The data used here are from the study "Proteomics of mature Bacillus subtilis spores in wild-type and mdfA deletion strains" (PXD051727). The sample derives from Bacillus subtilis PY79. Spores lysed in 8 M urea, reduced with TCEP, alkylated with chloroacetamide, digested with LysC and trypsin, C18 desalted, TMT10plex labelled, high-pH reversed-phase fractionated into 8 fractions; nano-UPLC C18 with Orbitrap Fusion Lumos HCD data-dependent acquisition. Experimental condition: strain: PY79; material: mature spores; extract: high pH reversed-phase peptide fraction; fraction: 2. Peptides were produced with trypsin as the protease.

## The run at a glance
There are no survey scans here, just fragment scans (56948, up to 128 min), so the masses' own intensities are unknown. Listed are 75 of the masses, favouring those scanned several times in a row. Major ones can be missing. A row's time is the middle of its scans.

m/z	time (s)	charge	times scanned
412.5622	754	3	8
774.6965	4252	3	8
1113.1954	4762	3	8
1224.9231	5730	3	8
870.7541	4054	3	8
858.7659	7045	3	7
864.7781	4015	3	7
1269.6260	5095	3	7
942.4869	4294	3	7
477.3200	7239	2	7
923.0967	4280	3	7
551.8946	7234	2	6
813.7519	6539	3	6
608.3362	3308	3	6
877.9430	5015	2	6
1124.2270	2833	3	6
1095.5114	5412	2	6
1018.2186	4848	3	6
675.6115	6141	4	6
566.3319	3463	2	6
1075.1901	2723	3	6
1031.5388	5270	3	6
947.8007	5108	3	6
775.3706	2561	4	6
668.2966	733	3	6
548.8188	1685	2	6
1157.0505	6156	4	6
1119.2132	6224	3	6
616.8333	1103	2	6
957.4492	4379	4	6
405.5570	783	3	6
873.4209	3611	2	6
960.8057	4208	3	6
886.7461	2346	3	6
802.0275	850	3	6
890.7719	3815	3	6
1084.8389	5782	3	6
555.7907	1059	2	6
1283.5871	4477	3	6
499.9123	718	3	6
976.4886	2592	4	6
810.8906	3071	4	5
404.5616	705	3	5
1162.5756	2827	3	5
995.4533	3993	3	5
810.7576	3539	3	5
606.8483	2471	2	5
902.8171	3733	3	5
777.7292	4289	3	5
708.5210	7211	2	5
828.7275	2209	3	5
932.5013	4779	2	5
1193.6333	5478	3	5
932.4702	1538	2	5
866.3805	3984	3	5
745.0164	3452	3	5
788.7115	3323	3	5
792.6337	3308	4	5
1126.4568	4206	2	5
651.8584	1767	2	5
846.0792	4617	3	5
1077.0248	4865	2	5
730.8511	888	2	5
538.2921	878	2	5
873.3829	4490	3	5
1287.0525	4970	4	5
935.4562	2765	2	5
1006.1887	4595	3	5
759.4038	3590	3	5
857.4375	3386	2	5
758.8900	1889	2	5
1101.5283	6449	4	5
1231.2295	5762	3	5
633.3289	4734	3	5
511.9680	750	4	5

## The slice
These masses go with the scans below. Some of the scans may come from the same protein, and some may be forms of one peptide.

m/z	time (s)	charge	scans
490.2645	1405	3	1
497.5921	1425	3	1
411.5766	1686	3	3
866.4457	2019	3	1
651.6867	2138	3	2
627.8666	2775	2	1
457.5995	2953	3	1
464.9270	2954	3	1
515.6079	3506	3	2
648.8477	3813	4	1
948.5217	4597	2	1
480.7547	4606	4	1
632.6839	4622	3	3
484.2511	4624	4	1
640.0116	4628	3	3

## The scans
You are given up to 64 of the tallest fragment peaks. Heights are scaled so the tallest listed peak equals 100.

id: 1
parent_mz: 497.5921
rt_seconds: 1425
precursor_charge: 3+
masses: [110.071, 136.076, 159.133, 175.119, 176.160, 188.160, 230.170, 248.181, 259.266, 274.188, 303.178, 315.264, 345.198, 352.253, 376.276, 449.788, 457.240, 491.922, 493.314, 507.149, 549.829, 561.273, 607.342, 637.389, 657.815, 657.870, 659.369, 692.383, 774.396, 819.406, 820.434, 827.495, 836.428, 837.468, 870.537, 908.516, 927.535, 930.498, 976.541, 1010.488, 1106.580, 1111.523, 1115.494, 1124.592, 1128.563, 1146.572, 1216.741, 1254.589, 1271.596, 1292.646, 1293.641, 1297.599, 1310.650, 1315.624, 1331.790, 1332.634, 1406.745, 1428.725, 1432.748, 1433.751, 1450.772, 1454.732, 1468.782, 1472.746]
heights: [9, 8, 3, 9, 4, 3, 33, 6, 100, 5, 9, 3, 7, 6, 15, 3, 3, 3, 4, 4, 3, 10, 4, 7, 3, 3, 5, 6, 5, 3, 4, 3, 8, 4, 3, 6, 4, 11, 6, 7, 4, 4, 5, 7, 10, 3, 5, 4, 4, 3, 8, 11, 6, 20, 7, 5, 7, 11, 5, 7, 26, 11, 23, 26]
Likeliest peptide: (tmt)-DTDRDNFK(tmt) + a sodium ion in place of a proton (+21.982 Da) (site open)
Assignment confidence: 0.40
Other possibilities: none of these [0.60]
Explained peaks: 230.170 [tag ion], 376.276 [y1+], 930.498 [y5+], 561.273 [b3+], 1128.563 [y7-H2O+], 637.389 [y3+], 345.198 [b1+], 774.396 [y4+], 1115.494 [b7+], 1146.572 [y7+], 457.240 [y5-NH3++], 491.922 [prec-NH3+++]

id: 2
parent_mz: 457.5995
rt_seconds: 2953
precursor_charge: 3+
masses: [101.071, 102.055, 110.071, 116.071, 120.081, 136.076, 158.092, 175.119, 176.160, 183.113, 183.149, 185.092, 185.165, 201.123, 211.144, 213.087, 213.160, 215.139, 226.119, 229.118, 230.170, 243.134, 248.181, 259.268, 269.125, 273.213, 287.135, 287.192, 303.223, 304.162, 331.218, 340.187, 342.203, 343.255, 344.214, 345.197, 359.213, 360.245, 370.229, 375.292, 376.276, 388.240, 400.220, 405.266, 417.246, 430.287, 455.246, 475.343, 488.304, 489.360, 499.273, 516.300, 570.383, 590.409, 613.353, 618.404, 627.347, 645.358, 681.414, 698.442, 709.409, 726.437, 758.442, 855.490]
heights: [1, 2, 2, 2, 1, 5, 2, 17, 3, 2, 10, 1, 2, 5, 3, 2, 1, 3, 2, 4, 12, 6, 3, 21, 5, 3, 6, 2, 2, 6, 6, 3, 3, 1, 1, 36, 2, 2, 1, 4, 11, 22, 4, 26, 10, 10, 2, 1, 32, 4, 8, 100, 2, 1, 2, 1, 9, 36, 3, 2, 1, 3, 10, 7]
Likeliest peptide: (tmt)-TGQPLEVIER
Assignment confidence: 0.99
Other possibilities: nothing close
Explained peaks: 516.300 [b3+], 645.358 [y5+], 488.304 [a3+], 388.240 [b2+], 175.119 [y1+], 230.170 [tag ion], 417.246 [y3+], 183.149 [internal PL-CO], 758.442 [y6+], 627.347 [y5-H2O+], 499.273 [b3-NH3+], 287.135 [y2-NH3+], 331.218 [b1+], 243.134 [internal LE], 304.162 [y2+], 201.123 [internal EV-CO], 229.118 [internal EV], 400.220 [y3-NH3+], 211.144 [internal PL], 340.187 [internal PLE], 215.139 [internal LE-CO], 342.203 [internal LEV], 726.437 [b5+], 158.092 [y1-NH3+], 185.165 [internal VI-CO], 698.442 [a5+], 613.353 [b4+], 102.055 [immonium E], 303.223 [a1+], 360.245 [a2+], 226.119 [internal QP], 709.409 [b5-NH3+], 213.160 [internal VI], 370.229 [b2-H2O+], 101.071 [immonium Q]

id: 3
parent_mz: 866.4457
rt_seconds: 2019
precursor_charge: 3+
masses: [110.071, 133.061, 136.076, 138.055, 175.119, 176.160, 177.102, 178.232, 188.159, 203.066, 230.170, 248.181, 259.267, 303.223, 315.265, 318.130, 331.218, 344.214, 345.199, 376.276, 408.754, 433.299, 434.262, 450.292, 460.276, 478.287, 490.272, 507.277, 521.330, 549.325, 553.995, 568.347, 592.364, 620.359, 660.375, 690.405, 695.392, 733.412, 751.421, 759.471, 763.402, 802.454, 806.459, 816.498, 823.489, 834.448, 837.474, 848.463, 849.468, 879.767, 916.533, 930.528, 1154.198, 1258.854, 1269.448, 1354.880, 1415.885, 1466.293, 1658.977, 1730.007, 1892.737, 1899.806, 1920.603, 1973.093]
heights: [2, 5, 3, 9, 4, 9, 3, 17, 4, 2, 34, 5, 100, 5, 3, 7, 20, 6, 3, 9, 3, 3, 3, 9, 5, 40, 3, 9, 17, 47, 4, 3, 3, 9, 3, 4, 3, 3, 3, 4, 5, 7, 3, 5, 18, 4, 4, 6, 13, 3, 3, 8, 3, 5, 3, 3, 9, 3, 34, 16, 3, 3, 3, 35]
Likeliest peptide: (tmt)-NK(tmt)N(deam)K(tmt)IEENAEN(deam)TTSSDN
Assignment confidence: 0.10
Other possibilities: (tmt)-NK(tmt)N(deam)K(tmt)IEENAENTTSSDN picked at isotope +1 [0.10]; (tmt)-NK(tmt)N(deam)K(tmt)IEEN(deam)AENTTSSDN [0.05]; (tmt)-N(deam)K(tmt)NK(tmt)IEENAEN(deam)TTSSDN [0.05]; none of these [0.70]
Explained peaks, assuming the first: 230.170 [tag ion], 1658.977 [b8+], 1730.007 [b9+], 1415.885 [b6+], 344.214 [b1+], 133.061 [y1+], 816.498 [b3+], 408.754 [b3++]

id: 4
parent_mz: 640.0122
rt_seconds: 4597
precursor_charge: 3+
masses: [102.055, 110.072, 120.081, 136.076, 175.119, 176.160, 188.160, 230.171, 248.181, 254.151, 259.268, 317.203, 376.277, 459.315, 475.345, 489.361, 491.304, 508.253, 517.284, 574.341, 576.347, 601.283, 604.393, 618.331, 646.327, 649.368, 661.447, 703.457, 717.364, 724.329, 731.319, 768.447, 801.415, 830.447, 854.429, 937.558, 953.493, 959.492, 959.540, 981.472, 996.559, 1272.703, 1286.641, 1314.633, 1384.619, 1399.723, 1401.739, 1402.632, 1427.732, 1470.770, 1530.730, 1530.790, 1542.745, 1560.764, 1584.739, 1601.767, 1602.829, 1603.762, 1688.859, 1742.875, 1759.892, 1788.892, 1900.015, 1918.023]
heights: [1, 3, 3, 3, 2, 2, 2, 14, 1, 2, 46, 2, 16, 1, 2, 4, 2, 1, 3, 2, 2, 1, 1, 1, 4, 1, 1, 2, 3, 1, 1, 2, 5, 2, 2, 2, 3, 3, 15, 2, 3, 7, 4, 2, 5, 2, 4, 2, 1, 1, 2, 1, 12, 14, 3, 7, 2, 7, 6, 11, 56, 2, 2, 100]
Likeliest peptide: (tmt)-SAEEALEYGLIDK(tmt) plus a sodium ion in place of a proton (+21.982 Da), site not determined
Assignment confidence: 0.90
Other possibilities: nothing close
Explained peaks: 1918.023 [prec+], 376.277 [y1+], 230.171 [tag ion], 1542.745 [b12+], 1272.703 [y9+], 801.415 [y12++], 1286.641 [a10+], 1401.739 [y10+], 646.327 [b4+], 136.076 [immonium Y], 717.364 [b5+], 517.284 [b3+], 830.447 [b6+], 491.304 [y2+], 981.472 [b7+], 1399.723 [a11+], 1314.633 [b10+], 937.558 [y6+], 317.203 [b1+], 618.331 [a4+], 1427.732 [b11+], 1530.790 [y11+], 604.393 [y3+], 102.055 [immonium E]

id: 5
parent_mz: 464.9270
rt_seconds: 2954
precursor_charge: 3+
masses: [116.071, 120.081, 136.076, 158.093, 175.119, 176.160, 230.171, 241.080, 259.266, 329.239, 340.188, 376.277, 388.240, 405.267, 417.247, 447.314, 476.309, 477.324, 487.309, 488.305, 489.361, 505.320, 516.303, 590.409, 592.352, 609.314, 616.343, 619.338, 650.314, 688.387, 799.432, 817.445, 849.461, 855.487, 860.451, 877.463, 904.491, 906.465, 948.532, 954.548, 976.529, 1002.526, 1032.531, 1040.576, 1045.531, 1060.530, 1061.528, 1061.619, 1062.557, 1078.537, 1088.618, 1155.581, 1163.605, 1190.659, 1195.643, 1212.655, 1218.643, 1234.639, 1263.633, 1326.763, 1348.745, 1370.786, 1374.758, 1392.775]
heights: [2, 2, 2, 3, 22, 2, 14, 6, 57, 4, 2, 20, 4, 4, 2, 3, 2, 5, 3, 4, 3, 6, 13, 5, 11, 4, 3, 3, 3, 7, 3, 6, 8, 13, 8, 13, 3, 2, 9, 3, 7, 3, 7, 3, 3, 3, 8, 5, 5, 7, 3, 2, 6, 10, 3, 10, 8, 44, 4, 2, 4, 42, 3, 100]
Compared with scan 2, this peptide measures about 21.98 Da heavier. The peaks in common include that scan's b2+, b3+, y1+ and y3+.
Likeliest peptide: (tmt)-TGQPLEVIER and a sodium ion in place of a proton (+21.982 Da), position not fixed by the fragments
Assignment confidence: 0.90
Other possibilities: nothing close
Explained peaks: 1392.775 [prec+], 175.119 [y1+], 230.171 [tag ion], 877.463 [b6+], 516.303 [b3+], 948.532 [a7+], 849.461 [a6+], 860.451 [y7-NH3+], 976.529 [b7+], 1062.557 [y9+], 388.240 [b2+], 488.305 [a3+], 1045.531 [y9-NH3+], 650.314 [y5-NH3+], 158.093 [y1-NH3+], 417.247 [y3+]

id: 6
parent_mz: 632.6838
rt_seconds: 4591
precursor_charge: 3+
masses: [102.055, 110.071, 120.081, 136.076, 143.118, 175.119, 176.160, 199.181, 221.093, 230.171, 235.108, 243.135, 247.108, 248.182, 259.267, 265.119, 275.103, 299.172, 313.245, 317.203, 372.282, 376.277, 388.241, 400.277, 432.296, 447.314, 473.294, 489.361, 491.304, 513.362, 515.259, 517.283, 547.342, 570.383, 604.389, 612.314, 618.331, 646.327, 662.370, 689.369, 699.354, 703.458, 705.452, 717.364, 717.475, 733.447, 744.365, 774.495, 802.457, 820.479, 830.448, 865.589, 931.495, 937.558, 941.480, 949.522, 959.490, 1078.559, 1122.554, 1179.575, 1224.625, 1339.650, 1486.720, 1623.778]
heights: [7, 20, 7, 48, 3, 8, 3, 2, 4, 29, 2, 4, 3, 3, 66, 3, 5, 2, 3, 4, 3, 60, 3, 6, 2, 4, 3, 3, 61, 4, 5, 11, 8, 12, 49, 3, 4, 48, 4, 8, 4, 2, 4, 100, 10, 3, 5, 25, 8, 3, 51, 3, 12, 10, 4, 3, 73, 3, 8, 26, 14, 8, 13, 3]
Compared with scan 4, this peptide measures about 21.99 Da lighter. Shared peaks include scan 4's b3+, b4+, b5+, b6+, y1+, y2+, y3+ and y6+. Shifted by that mass: scan 4's b7+ to 959.490.
Likeliest peptide: (tmt)-SAEEALEYGLIDK(tmt)
Assignment confidence: 0.99
Other possibilities: nothing close
Explained peaks: 717.364 [b5+], 959.490 [b7+], 491.304 [y2+], 376.277 [y1+], 830.448 [b6+], 604.389 [y3+], 646.327 [b4+], 136.076 [immonium Y], 230.171 [tag ion], 1179.575 [b9+], 774.495 [y5+], 931.495 [a7+], 517.283 [b3+], 717.475 [y4+], 937.558 [y6+], 689.369 [a5+], 802.457 [a6+], 1122.554 [b8+], 102.055 [immonium E], 243.135 [internal LE], 618.331 [a4+], 221.093 [internal YG], 699.354 [b5-H2O+], 941.480 [b7-H2O+], 317.203 [b1+], 388.241 [b2+], 473.294 [y2-H2O+]

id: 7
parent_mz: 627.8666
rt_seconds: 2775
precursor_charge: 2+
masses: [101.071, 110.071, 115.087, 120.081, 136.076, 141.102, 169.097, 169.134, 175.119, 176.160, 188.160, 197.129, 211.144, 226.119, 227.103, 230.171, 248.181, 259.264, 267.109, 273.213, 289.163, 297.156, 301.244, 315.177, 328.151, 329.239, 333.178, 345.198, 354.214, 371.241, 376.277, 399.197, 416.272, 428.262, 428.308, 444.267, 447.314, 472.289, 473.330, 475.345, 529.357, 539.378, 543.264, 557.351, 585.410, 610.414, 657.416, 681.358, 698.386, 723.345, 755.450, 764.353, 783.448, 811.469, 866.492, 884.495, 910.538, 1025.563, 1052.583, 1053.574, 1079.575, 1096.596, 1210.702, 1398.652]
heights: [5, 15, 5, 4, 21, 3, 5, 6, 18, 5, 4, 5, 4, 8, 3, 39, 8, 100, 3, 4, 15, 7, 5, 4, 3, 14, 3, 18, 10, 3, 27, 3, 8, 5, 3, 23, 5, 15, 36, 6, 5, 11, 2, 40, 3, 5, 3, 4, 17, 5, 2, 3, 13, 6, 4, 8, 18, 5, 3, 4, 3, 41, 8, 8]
Likeliest peptide: (tmt)-DVIPETPVR
Assignment confidence: 0.99
Other possibilities: nothing close
Explained peaks: 557.351 [b3+], 230.171 [tag ion], 444.267 [b2+], 175.119 [y1+], 910.538 [y8+], 345.198 [b1+], 698.386 [y6+], 472.289 [y4+], 783.448 [b5+], 354.214 [y3-NH3+], 416.272 [a2+], 884.495 [b6+], 811.469 [y7+], 529.357 [a3+], 681.358 [y6-NH3+], 866.492 [b6-H2O+], 371.241 [y3+], 328.151 [internal PET], 755.450 [a5+]

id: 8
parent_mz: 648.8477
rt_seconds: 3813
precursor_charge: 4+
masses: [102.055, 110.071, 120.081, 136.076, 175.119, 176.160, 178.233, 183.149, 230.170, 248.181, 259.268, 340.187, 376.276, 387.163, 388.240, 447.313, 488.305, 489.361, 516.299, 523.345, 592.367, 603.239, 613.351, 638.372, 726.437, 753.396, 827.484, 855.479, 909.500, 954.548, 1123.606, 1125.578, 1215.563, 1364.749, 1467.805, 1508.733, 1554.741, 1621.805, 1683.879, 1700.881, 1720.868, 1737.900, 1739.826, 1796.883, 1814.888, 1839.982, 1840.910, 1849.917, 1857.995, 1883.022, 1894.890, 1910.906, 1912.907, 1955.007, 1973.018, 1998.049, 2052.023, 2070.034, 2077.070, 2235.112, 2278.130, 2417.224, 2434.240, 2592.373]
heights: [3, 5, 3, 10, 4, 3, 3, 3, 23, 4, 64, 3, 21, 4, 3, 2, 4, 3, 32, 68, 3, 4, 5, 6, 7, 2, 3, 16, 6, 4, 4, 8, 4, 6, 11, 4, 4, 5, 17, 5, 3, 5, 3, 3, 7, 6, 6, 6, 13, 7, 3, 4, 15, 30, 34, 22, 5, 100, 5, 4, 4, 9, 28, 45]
Compared with scan 2, this peptide measures about 1221.59 Da heavier. Shared peaks include that scan's b2+, b3+, b4+ and b5+.
Likeliest peptide: (tmt)-TGQPLEVIERDTDRDN(deam)FK(tmt)
Assignment confidence: 0.99
Other possibilities: nothing close
Explained peaks: 2070.034 [b16+], 523.345 [y2+], 2592.373 [prec+], 516.299 [b3+], 1955.007 [b15+], 230.170 [tag ion], 376.276 [y1+], 1683.879 [b13+], 855.479 [b6+], 1467.805 [b11+], 1125.578 [y7+], 726.437 [b5+], 909.500 [y5+], 638.372 [y3+], 1849.917 [y13-NH3+], 1839.982 [b14+], 2077.070 [y15+], 1737.900 [y12+], 613.351 [b4+], 2052.023 [b16-H2O+], 1621.805 [y11-NH3+], 488.305 [a3+], 954.548 [b7+], 1508.733 [y10-NH3+], 387.163 [internal DRD], 1720.868 [y12-NH3+], 120.081 [immonium F], 388.240 [b2+], 340.187 [internal PLE], 827.484 [a6+], 102.055 [immonium E], 753.396 [y4+]

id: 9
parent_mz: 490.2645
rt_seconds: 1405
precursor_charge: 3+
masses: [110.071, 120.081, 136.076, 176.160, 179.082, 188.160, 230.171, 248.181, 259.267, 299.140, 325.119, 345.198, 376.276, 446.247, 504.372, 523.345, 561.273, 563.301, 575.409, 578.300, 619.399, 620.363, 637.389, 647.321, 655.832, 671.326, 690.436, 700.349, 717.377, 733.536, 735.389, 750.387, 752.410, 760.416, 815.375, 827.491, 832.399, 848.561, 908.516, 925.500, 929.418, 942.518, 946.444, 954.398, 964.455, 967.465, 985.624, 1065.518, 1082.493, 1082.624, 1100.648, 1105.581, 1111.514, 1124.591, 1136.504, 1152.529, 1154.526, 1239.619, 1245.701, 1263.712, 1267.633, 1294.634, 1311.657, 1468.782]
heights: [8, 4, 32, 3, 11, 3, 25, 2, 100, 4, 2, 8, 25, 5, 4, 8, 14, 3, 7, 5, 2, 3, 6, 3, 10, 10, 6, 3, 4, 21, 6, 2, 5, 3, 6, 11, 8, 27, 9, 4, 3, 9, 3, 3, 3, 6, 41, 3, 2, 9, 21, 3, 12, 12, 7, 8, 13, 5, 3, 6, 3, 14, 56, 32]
Against scan 8, the neutral mass is about 1123.59 Da lighter. Shared peaks include scan 8's y1+ and y2+. Shifted by that mass: that scan's b16+ to 946.444 (b6+ here).
Likeliest peptide: (tmt)-DTDRDNFK(tmt)
Assignment confidence: 0.99
Other possibilities: nothing close
Explained peaks: 1468.782 [prec+], 376.276 [y1+], 230.171 [tag ion], 561.273 [b3+], 1124.591 [y7+], 908.516 [y5+], 523.345 [y2+], 832.399 [b5+], 345.198 [b1+], 735.389 [y4-NH3+], 815.375 [b5-NH3+], 637.389 [y3+], 446.247 [b2+], 752.410 [y4+], 120.081 [immonium F], 717.377 [b4+], 700.349 [b4-NH3+], 929.418 [b6-NH3+], 946.444 [b6+], 620.363 [y3-NH3+]

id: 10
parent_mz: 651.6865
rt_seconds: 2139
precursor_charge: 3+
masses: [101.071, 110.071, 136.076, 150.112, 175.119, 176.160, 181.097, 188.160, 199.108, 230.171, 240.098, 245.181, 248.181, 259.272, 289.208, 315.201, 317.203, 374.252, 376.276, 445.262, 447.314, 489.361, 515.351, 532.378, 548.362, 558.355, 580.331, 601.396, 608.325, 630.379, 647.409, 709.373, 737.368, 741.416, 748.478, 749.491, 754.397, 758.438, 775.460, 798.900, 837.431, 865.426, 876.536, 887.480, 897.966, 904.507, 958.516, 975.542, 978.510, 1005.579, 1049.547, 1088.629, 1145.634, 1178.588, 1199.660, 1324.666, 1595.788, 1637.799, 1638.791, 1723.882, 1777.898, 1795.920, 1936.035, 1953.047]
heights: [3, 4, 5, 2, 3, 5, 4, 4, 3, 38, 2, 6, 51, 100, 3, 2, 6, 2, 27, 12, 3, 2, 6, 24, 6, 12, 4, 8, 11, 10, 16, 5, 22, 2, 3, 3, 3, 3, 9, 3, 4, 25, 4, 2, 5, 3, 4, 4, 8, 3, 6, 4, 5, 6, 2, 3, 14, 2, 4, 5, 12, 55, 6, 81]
Likeliest peptide: (tmt)-SQYEQLAEQN(deam)RK(tmt)
Assignment confidence: 0.99
Other possibilities: nothing close
Explained peaks: 1953.047 [prec+], 230.171 [tag ion], 376.276 [y1+], 865.426 [b5+], 532.378 [y2+], 737.368 [b4+], 647.409 [y3+], 445.262 [b2+], 608.325 [b3+], 630.379 [y3-NH3+], 775.460 [y4+], 978.510 [b6+], 515.351 [y2-NH3+], 1049.547 [b7+], 317.203 [b1+], 1178.588 [b8+], 136.076 [immonium Y], 709.373 [a4+], 975.542 [y6+], 580.331 [a3+], 1088.629 [y7+], 837.431 [a5+], 958.516 [y6-NH3+], 101.071 [immonium Q], 289.208 [a1+], 758.438 [y4-NH3+], 904.507 [y5+], 1199.660 [y8-NH3+], 887.480 [y5-NH3+]

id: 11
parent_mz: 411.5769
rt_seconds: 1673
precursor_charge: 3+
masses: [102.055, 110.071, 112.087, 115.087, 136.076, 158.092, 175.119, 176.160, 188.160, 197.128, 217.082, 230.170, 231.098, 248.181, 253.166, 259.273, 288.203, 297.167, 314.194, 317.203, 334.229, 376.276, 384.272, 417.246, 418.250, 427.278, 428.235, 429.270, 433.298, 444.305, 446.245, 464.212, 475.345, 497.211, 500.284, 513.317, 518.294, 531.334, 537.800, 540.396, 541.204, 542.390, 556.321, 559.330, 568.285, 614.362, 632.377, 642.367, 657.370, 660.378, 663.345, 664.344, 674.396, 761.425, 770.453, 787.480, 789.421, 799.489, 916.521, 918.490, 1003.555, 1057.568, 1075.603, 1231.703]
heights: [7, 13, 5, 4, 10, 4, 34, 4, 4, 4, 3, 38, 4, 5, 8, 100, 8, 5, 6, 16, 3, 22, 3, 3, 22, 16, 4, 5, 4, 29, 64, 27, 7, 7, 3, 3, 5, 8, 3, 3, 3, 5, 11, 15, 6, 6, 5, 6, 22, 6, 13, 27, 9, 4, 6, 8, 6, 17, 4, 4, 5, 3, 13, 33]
Likeliest peptide: (tmt)-SEITELRR
Assignment confidence: 0.99
Other possibilities: nothing close
Explained peaks: 446.245 [b2+], 230.170 [tag ion], 175.119 [y1+], 444.305 [y3+], 657.370 [y5-NH3+], 418.250 [a2+], 427.278 [y3-NH3+], 317.203 [b1+], 559.330 [b3+], 556.321 [y4-NH3+], 674.396 [y5+], 531.334 [a3+], 787.480 [y6+], 102.055 [immonium E], 789.421 [b5+], 314.194 [y2-NH3+], 642.367 [b4-H2O+], 660.378 [b4+], 770.453 [y6-NH3+], 112.087 [immonium R-NH3], 158.092 [y1-NH3+], 428.235 [b2-H2O+], 916.521 [y7+], 761.425 [a5+], 500.284 [internal TELR]

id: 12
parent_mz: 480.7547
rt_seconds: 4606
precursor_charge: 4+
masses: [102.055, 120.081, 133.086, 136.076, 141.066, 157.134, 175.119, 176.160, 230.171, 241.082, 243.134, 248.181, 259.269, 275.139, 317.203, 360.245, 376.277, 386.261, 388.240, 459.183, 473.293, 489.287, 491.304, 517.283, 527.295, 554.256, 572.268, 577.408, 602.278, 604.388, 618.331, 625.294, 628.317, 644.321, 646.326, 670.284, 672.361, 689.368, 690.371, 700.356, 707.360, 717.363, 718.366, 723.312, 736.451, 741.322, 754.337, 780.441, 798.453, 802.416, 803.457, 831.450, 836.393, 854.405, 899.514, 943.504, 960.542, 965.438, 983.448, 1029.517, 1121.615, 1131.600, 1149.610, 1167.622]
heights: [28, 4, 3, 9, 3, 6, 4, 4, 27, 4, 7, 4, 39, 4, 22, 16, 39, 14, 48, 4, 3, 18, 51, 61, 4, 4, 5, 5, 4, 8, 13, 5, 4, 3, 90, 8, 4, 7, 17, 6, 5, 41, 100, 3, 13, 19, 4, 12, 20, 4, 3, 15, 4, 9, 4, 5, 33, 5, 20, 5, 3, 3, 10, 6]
Relative to scan 6, this peptide measures about 23.96 Da heavier. Recurring here: scan 6's b1+, b2+, b3+, b4+, b5+, y1+, y2+ and y3+. Moved by the same mass: scan 6's b7+ to 983.448.
Likeliest peptide: (tmt)-SAEEALEYGLIDK(tmt), carrying an aluminium ion in place of three protons (+23.958 Da) at an undetermined site
Assignment confidence: 0.90
Other possibilities: nothing close
Explained peaks: 646.326 [b4+], 517.283 [b3+], 491.304 [y2+], 388.240 [b2+], 717.363 [b5+], 376.277 [y1+], 102.055 [immonium E], 230.171 [tag ion], 317.203 [b1+], 983.448 [b7+], 489.287 [a3+], 360.245 [a2+], 618.331 [a4+], 136.076 [immonium Y], 604.388 [y3+], 689.368 [a5+], 965.438 [b7-H2O+], 628.317 [b4-H2O+], 473.293 [y2-H2O+]

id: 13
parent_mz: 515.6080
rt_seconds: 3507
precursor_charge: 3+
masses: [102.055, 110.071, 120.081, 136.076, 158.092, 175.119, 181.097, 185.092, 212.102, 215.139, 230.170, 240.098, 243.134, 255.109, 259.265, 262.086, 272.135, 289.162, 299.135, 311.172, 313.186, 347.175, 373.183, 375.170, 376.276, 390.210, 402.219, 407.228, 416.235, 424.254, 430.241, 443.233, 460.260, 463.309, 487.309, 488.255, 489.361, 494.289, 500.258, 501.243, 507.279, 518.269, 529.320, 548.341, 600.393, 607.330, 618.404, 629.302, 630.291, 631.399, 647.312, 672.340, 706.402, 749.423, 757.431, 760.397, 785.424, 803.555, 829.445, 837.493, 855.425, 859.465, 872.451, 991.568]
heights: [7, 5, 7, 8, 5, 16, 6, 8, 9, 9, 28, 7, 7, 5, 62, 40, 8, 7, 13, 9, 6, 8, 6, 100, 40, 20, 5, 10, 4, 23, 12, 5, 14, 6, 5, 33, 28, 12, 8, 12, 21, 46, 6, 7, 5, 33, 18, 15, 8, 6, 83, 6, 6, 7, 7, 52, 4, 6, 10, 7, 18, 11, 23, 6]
Likeliest peptide: M(ox)NLIPTVIEQTNR
Assignment confidence: 0.99
Other possibilities: nothing close
Explained peaks: 375.170 [b3+], 647.312 [y5+], 760.397 [y6+], 518.269 [y4+], 262.086 [b2+], 488.255 [b4+], 424.254 [b4-CH4SO+], 390.210 [y3+], 175.119 [y1+], 629.302 [y5-H2O+], 460.260 [a4+], 501.243 [y4-NH3+], 859.465 [y7+], 311.172 [b3-CH4SO+], 215.139 [internal IE-CO], 272.135 [y2-NH3+], 347.175 [a3+], 500.258 [y4-H2O+], 630.291 [y5-NH3+], 289.162 [y2+], 757.431 [a7+], 102.055 [immonium E], 243.134 [internal IE], 373.183 [y3-NH3+], 158.092 [y1-NH3+], 785.424 [b7+]

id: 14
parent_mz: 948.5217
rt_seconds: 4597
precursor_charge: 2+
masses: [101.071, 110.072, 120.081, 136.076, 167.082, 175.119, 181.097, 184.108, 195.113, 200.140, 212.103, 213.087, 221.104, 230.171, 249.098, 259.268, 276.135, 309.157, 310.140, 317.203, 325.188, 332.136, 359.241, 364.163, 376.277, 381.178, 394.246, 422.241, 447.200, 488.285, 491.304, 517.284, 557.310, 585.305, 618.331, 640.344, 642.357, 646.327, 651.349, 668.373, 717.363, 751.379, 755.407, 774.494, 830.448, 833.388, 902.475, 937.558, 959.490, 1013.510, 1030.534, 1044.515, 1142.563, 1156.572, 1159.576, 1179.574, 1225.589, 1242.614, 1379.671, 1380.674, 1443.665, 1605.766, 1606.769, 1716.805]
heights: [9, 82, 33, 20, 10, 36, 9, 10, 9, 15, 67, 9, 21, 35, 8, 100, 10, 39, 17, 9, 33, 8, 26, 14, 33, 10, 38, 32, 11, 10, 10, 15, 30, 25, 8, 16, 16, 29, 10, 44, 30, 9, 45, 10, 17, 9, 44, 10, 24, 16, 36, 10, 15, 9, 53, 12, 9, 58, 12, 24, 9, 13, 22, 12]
The same neutral mass as scan 6, at another charge and at about the same time. Recurring here: scan 6's b5+, b6+, b7+, b9+, y1+, y2+, y5+ and y6+.
Likeliest peptide: (tmt)-SAEEALEYGLIDK(tmt)
Assignment confidence: 0.90
Other possibilities: nothing close
Explained peaks: 230.171 [tag ion], 376.277 [y1+], 717.363 [b5+], 646.327 [b4+], 959.490 [b7+], 136.076 [immonium Y], 830.448 [b6+], 517.284 [b3+], 1179.574 [b9+], 774.494 [y5+], 491.304 [y2+], 937.558 [y6+], 317.203 [b1+], 618.331 [a4+]

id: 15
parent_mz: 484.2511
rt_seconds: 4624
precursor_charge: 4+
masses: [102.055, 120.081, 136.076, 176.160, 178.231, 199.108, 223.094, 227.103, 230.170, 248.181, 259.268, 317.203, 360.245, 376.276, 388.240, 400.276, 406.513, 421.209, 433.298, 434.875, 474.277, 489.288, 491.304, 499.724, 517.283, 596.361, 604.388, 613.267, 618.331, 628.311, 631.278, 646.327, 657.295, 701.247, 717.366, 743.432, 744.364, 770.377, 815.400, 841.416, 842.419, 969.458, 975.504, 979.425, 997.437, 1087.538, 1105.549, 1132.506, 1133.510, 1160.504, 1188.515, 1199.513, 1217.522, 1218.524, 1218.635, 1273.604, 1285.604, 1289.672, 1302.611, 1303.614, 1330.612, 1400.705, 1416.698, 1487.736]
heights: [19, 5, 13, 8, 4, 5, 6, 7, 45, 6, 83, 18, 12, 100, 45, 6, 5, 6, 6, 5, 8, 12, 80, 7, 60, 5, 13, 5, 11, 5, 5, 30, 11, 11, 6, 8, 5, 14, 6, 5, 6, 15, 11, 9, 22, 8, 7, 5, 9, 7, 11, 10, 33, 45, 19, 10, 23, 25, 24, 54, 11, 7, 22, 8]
Against scan 6, the neutral mass is about 37.95 Da heavier. The peaks in common include scan 6's b1+, b2+, b3+, b4+, b5+, y1+, y2+ and y3+. Moved by the same mass: scan 6's b7+ to 997.437, b8+ to 1160.504, b9+ to 1217.522.
Likeliest peptide: (tmt)-SAEEALEYGLIDK(tmt) and a calcium ion in place of two protons (+37.947 Da), position not fixed by the fragments
Assignment confidence: 0.90
Other possibilities: nothing close
Explained peaks: 376.276 [y1+], 491.304 [y2+], 517.283 [b3+], 230.170 [tag ion], 1218.524 [b9+ iso1], 388.240 [b2+], 1217.522 [b9+], 646.327 [b4+], 1302.611 [a10+], 997.437 [b7+], 102.055 [immonium E], 317.203 [b1+], 136.076 [immonium Y], 604.388 [y3+], 360.245 [a2+], 489.288 [a3+], 1330.612 [b10+], 618.331 [a4+], 1199.513 [b9-H2O+], 979.425 [b7-H2O+], 474.277 [y2-NH3+], 1160.504 [b8+], 717.366 [b5+], 1132.506 [a8+], 628.311 [b4-H2O+]

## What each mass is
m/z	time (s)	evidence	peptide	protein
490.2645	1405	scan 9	(tmt)-DTDRDNFK(tmt)	clpP
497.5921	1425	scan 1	(tmt)-DTDRDNFK(tmt) and a sodium ion in place of a proton (+21.982 Da), position not fixed by the fragments (only a guess)	clpP, if the peptide is right
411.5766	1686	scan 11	(tmt)-SEITELRR	KRT10 of Homo sapiens (or a close relative), a contaminant
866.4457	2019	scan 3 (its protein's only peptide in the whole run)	(tmt)-NK(tmt)N(deam)K(tmt)IEENAEN(deam)TTSSDN (only a guess)	serine-type D-Ala-D-Ala carboxypeptidase (A0AAP1H8D2), if the peptide is right (rests on one peptide)
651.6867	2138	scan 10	(tmt)-SQYEQLAEQN(deam)RK(tmt)	KRT10 of Homo sapiens (or a close relative), a contaminant
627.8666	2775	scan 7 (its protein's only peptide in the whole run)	(tmt)-DVIPETPVR	yvaP (rests on one peptide)
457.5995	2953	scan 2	(tmt)-TGQPLEVIER	clpP
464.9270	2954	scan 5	(tmt)-TGQPLEVIER and a sodium ion in place of a proton (+21.982 Da), position not fixed by the fragments	clpP
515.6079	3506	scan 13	M(ox)NLIPTVIEQTNR	clpP
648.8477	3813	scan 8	(tmt)-TGQPLEVIERDTDRDN(deam)FK(tmt)	clpP
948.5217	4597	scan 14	(tmt)-SAEEALEYGLIDK(tmt)	clpP
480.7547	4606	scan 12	(tmt)-SAEEALEYGLIDK(tmt) with an aluminium ion in place of three protons (+23.958 Da); the site is not settled	clpP
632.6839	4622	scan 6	(tmt)-SAEEALEYGLIDK(tmt)	clpP
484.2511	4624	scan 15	(tmt)-SAEEALEYGLIDK(tmt) plus a calcium ion in place of two protons (+37.947 Da), site not determined	clpP
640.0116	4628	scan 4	(tmt)-SAEEALEYGLIDK(tmt) and a sodium ion in place of a proton (+21.982 Da), position not fixed by the fragments	clpP

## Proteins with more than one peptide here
- Scans 2, 4, 5, 6, 8, 9, 12, 13, 14 and 15: 5 peptides of ATP-dependent Clp protease proteolytic subunit (clpP, P80244). These scans cover residues 1-13 and 158-188 of its 197 residues. Scan 1 may belong here too.
- Scans 10 and 11: 2 peptides of Keratin, type I cytoskeletal 10 (KRT10, P13645, Homo sapiens), a common contaminant. These scans cover residues 323-334 and 363-370 of its 584 residues.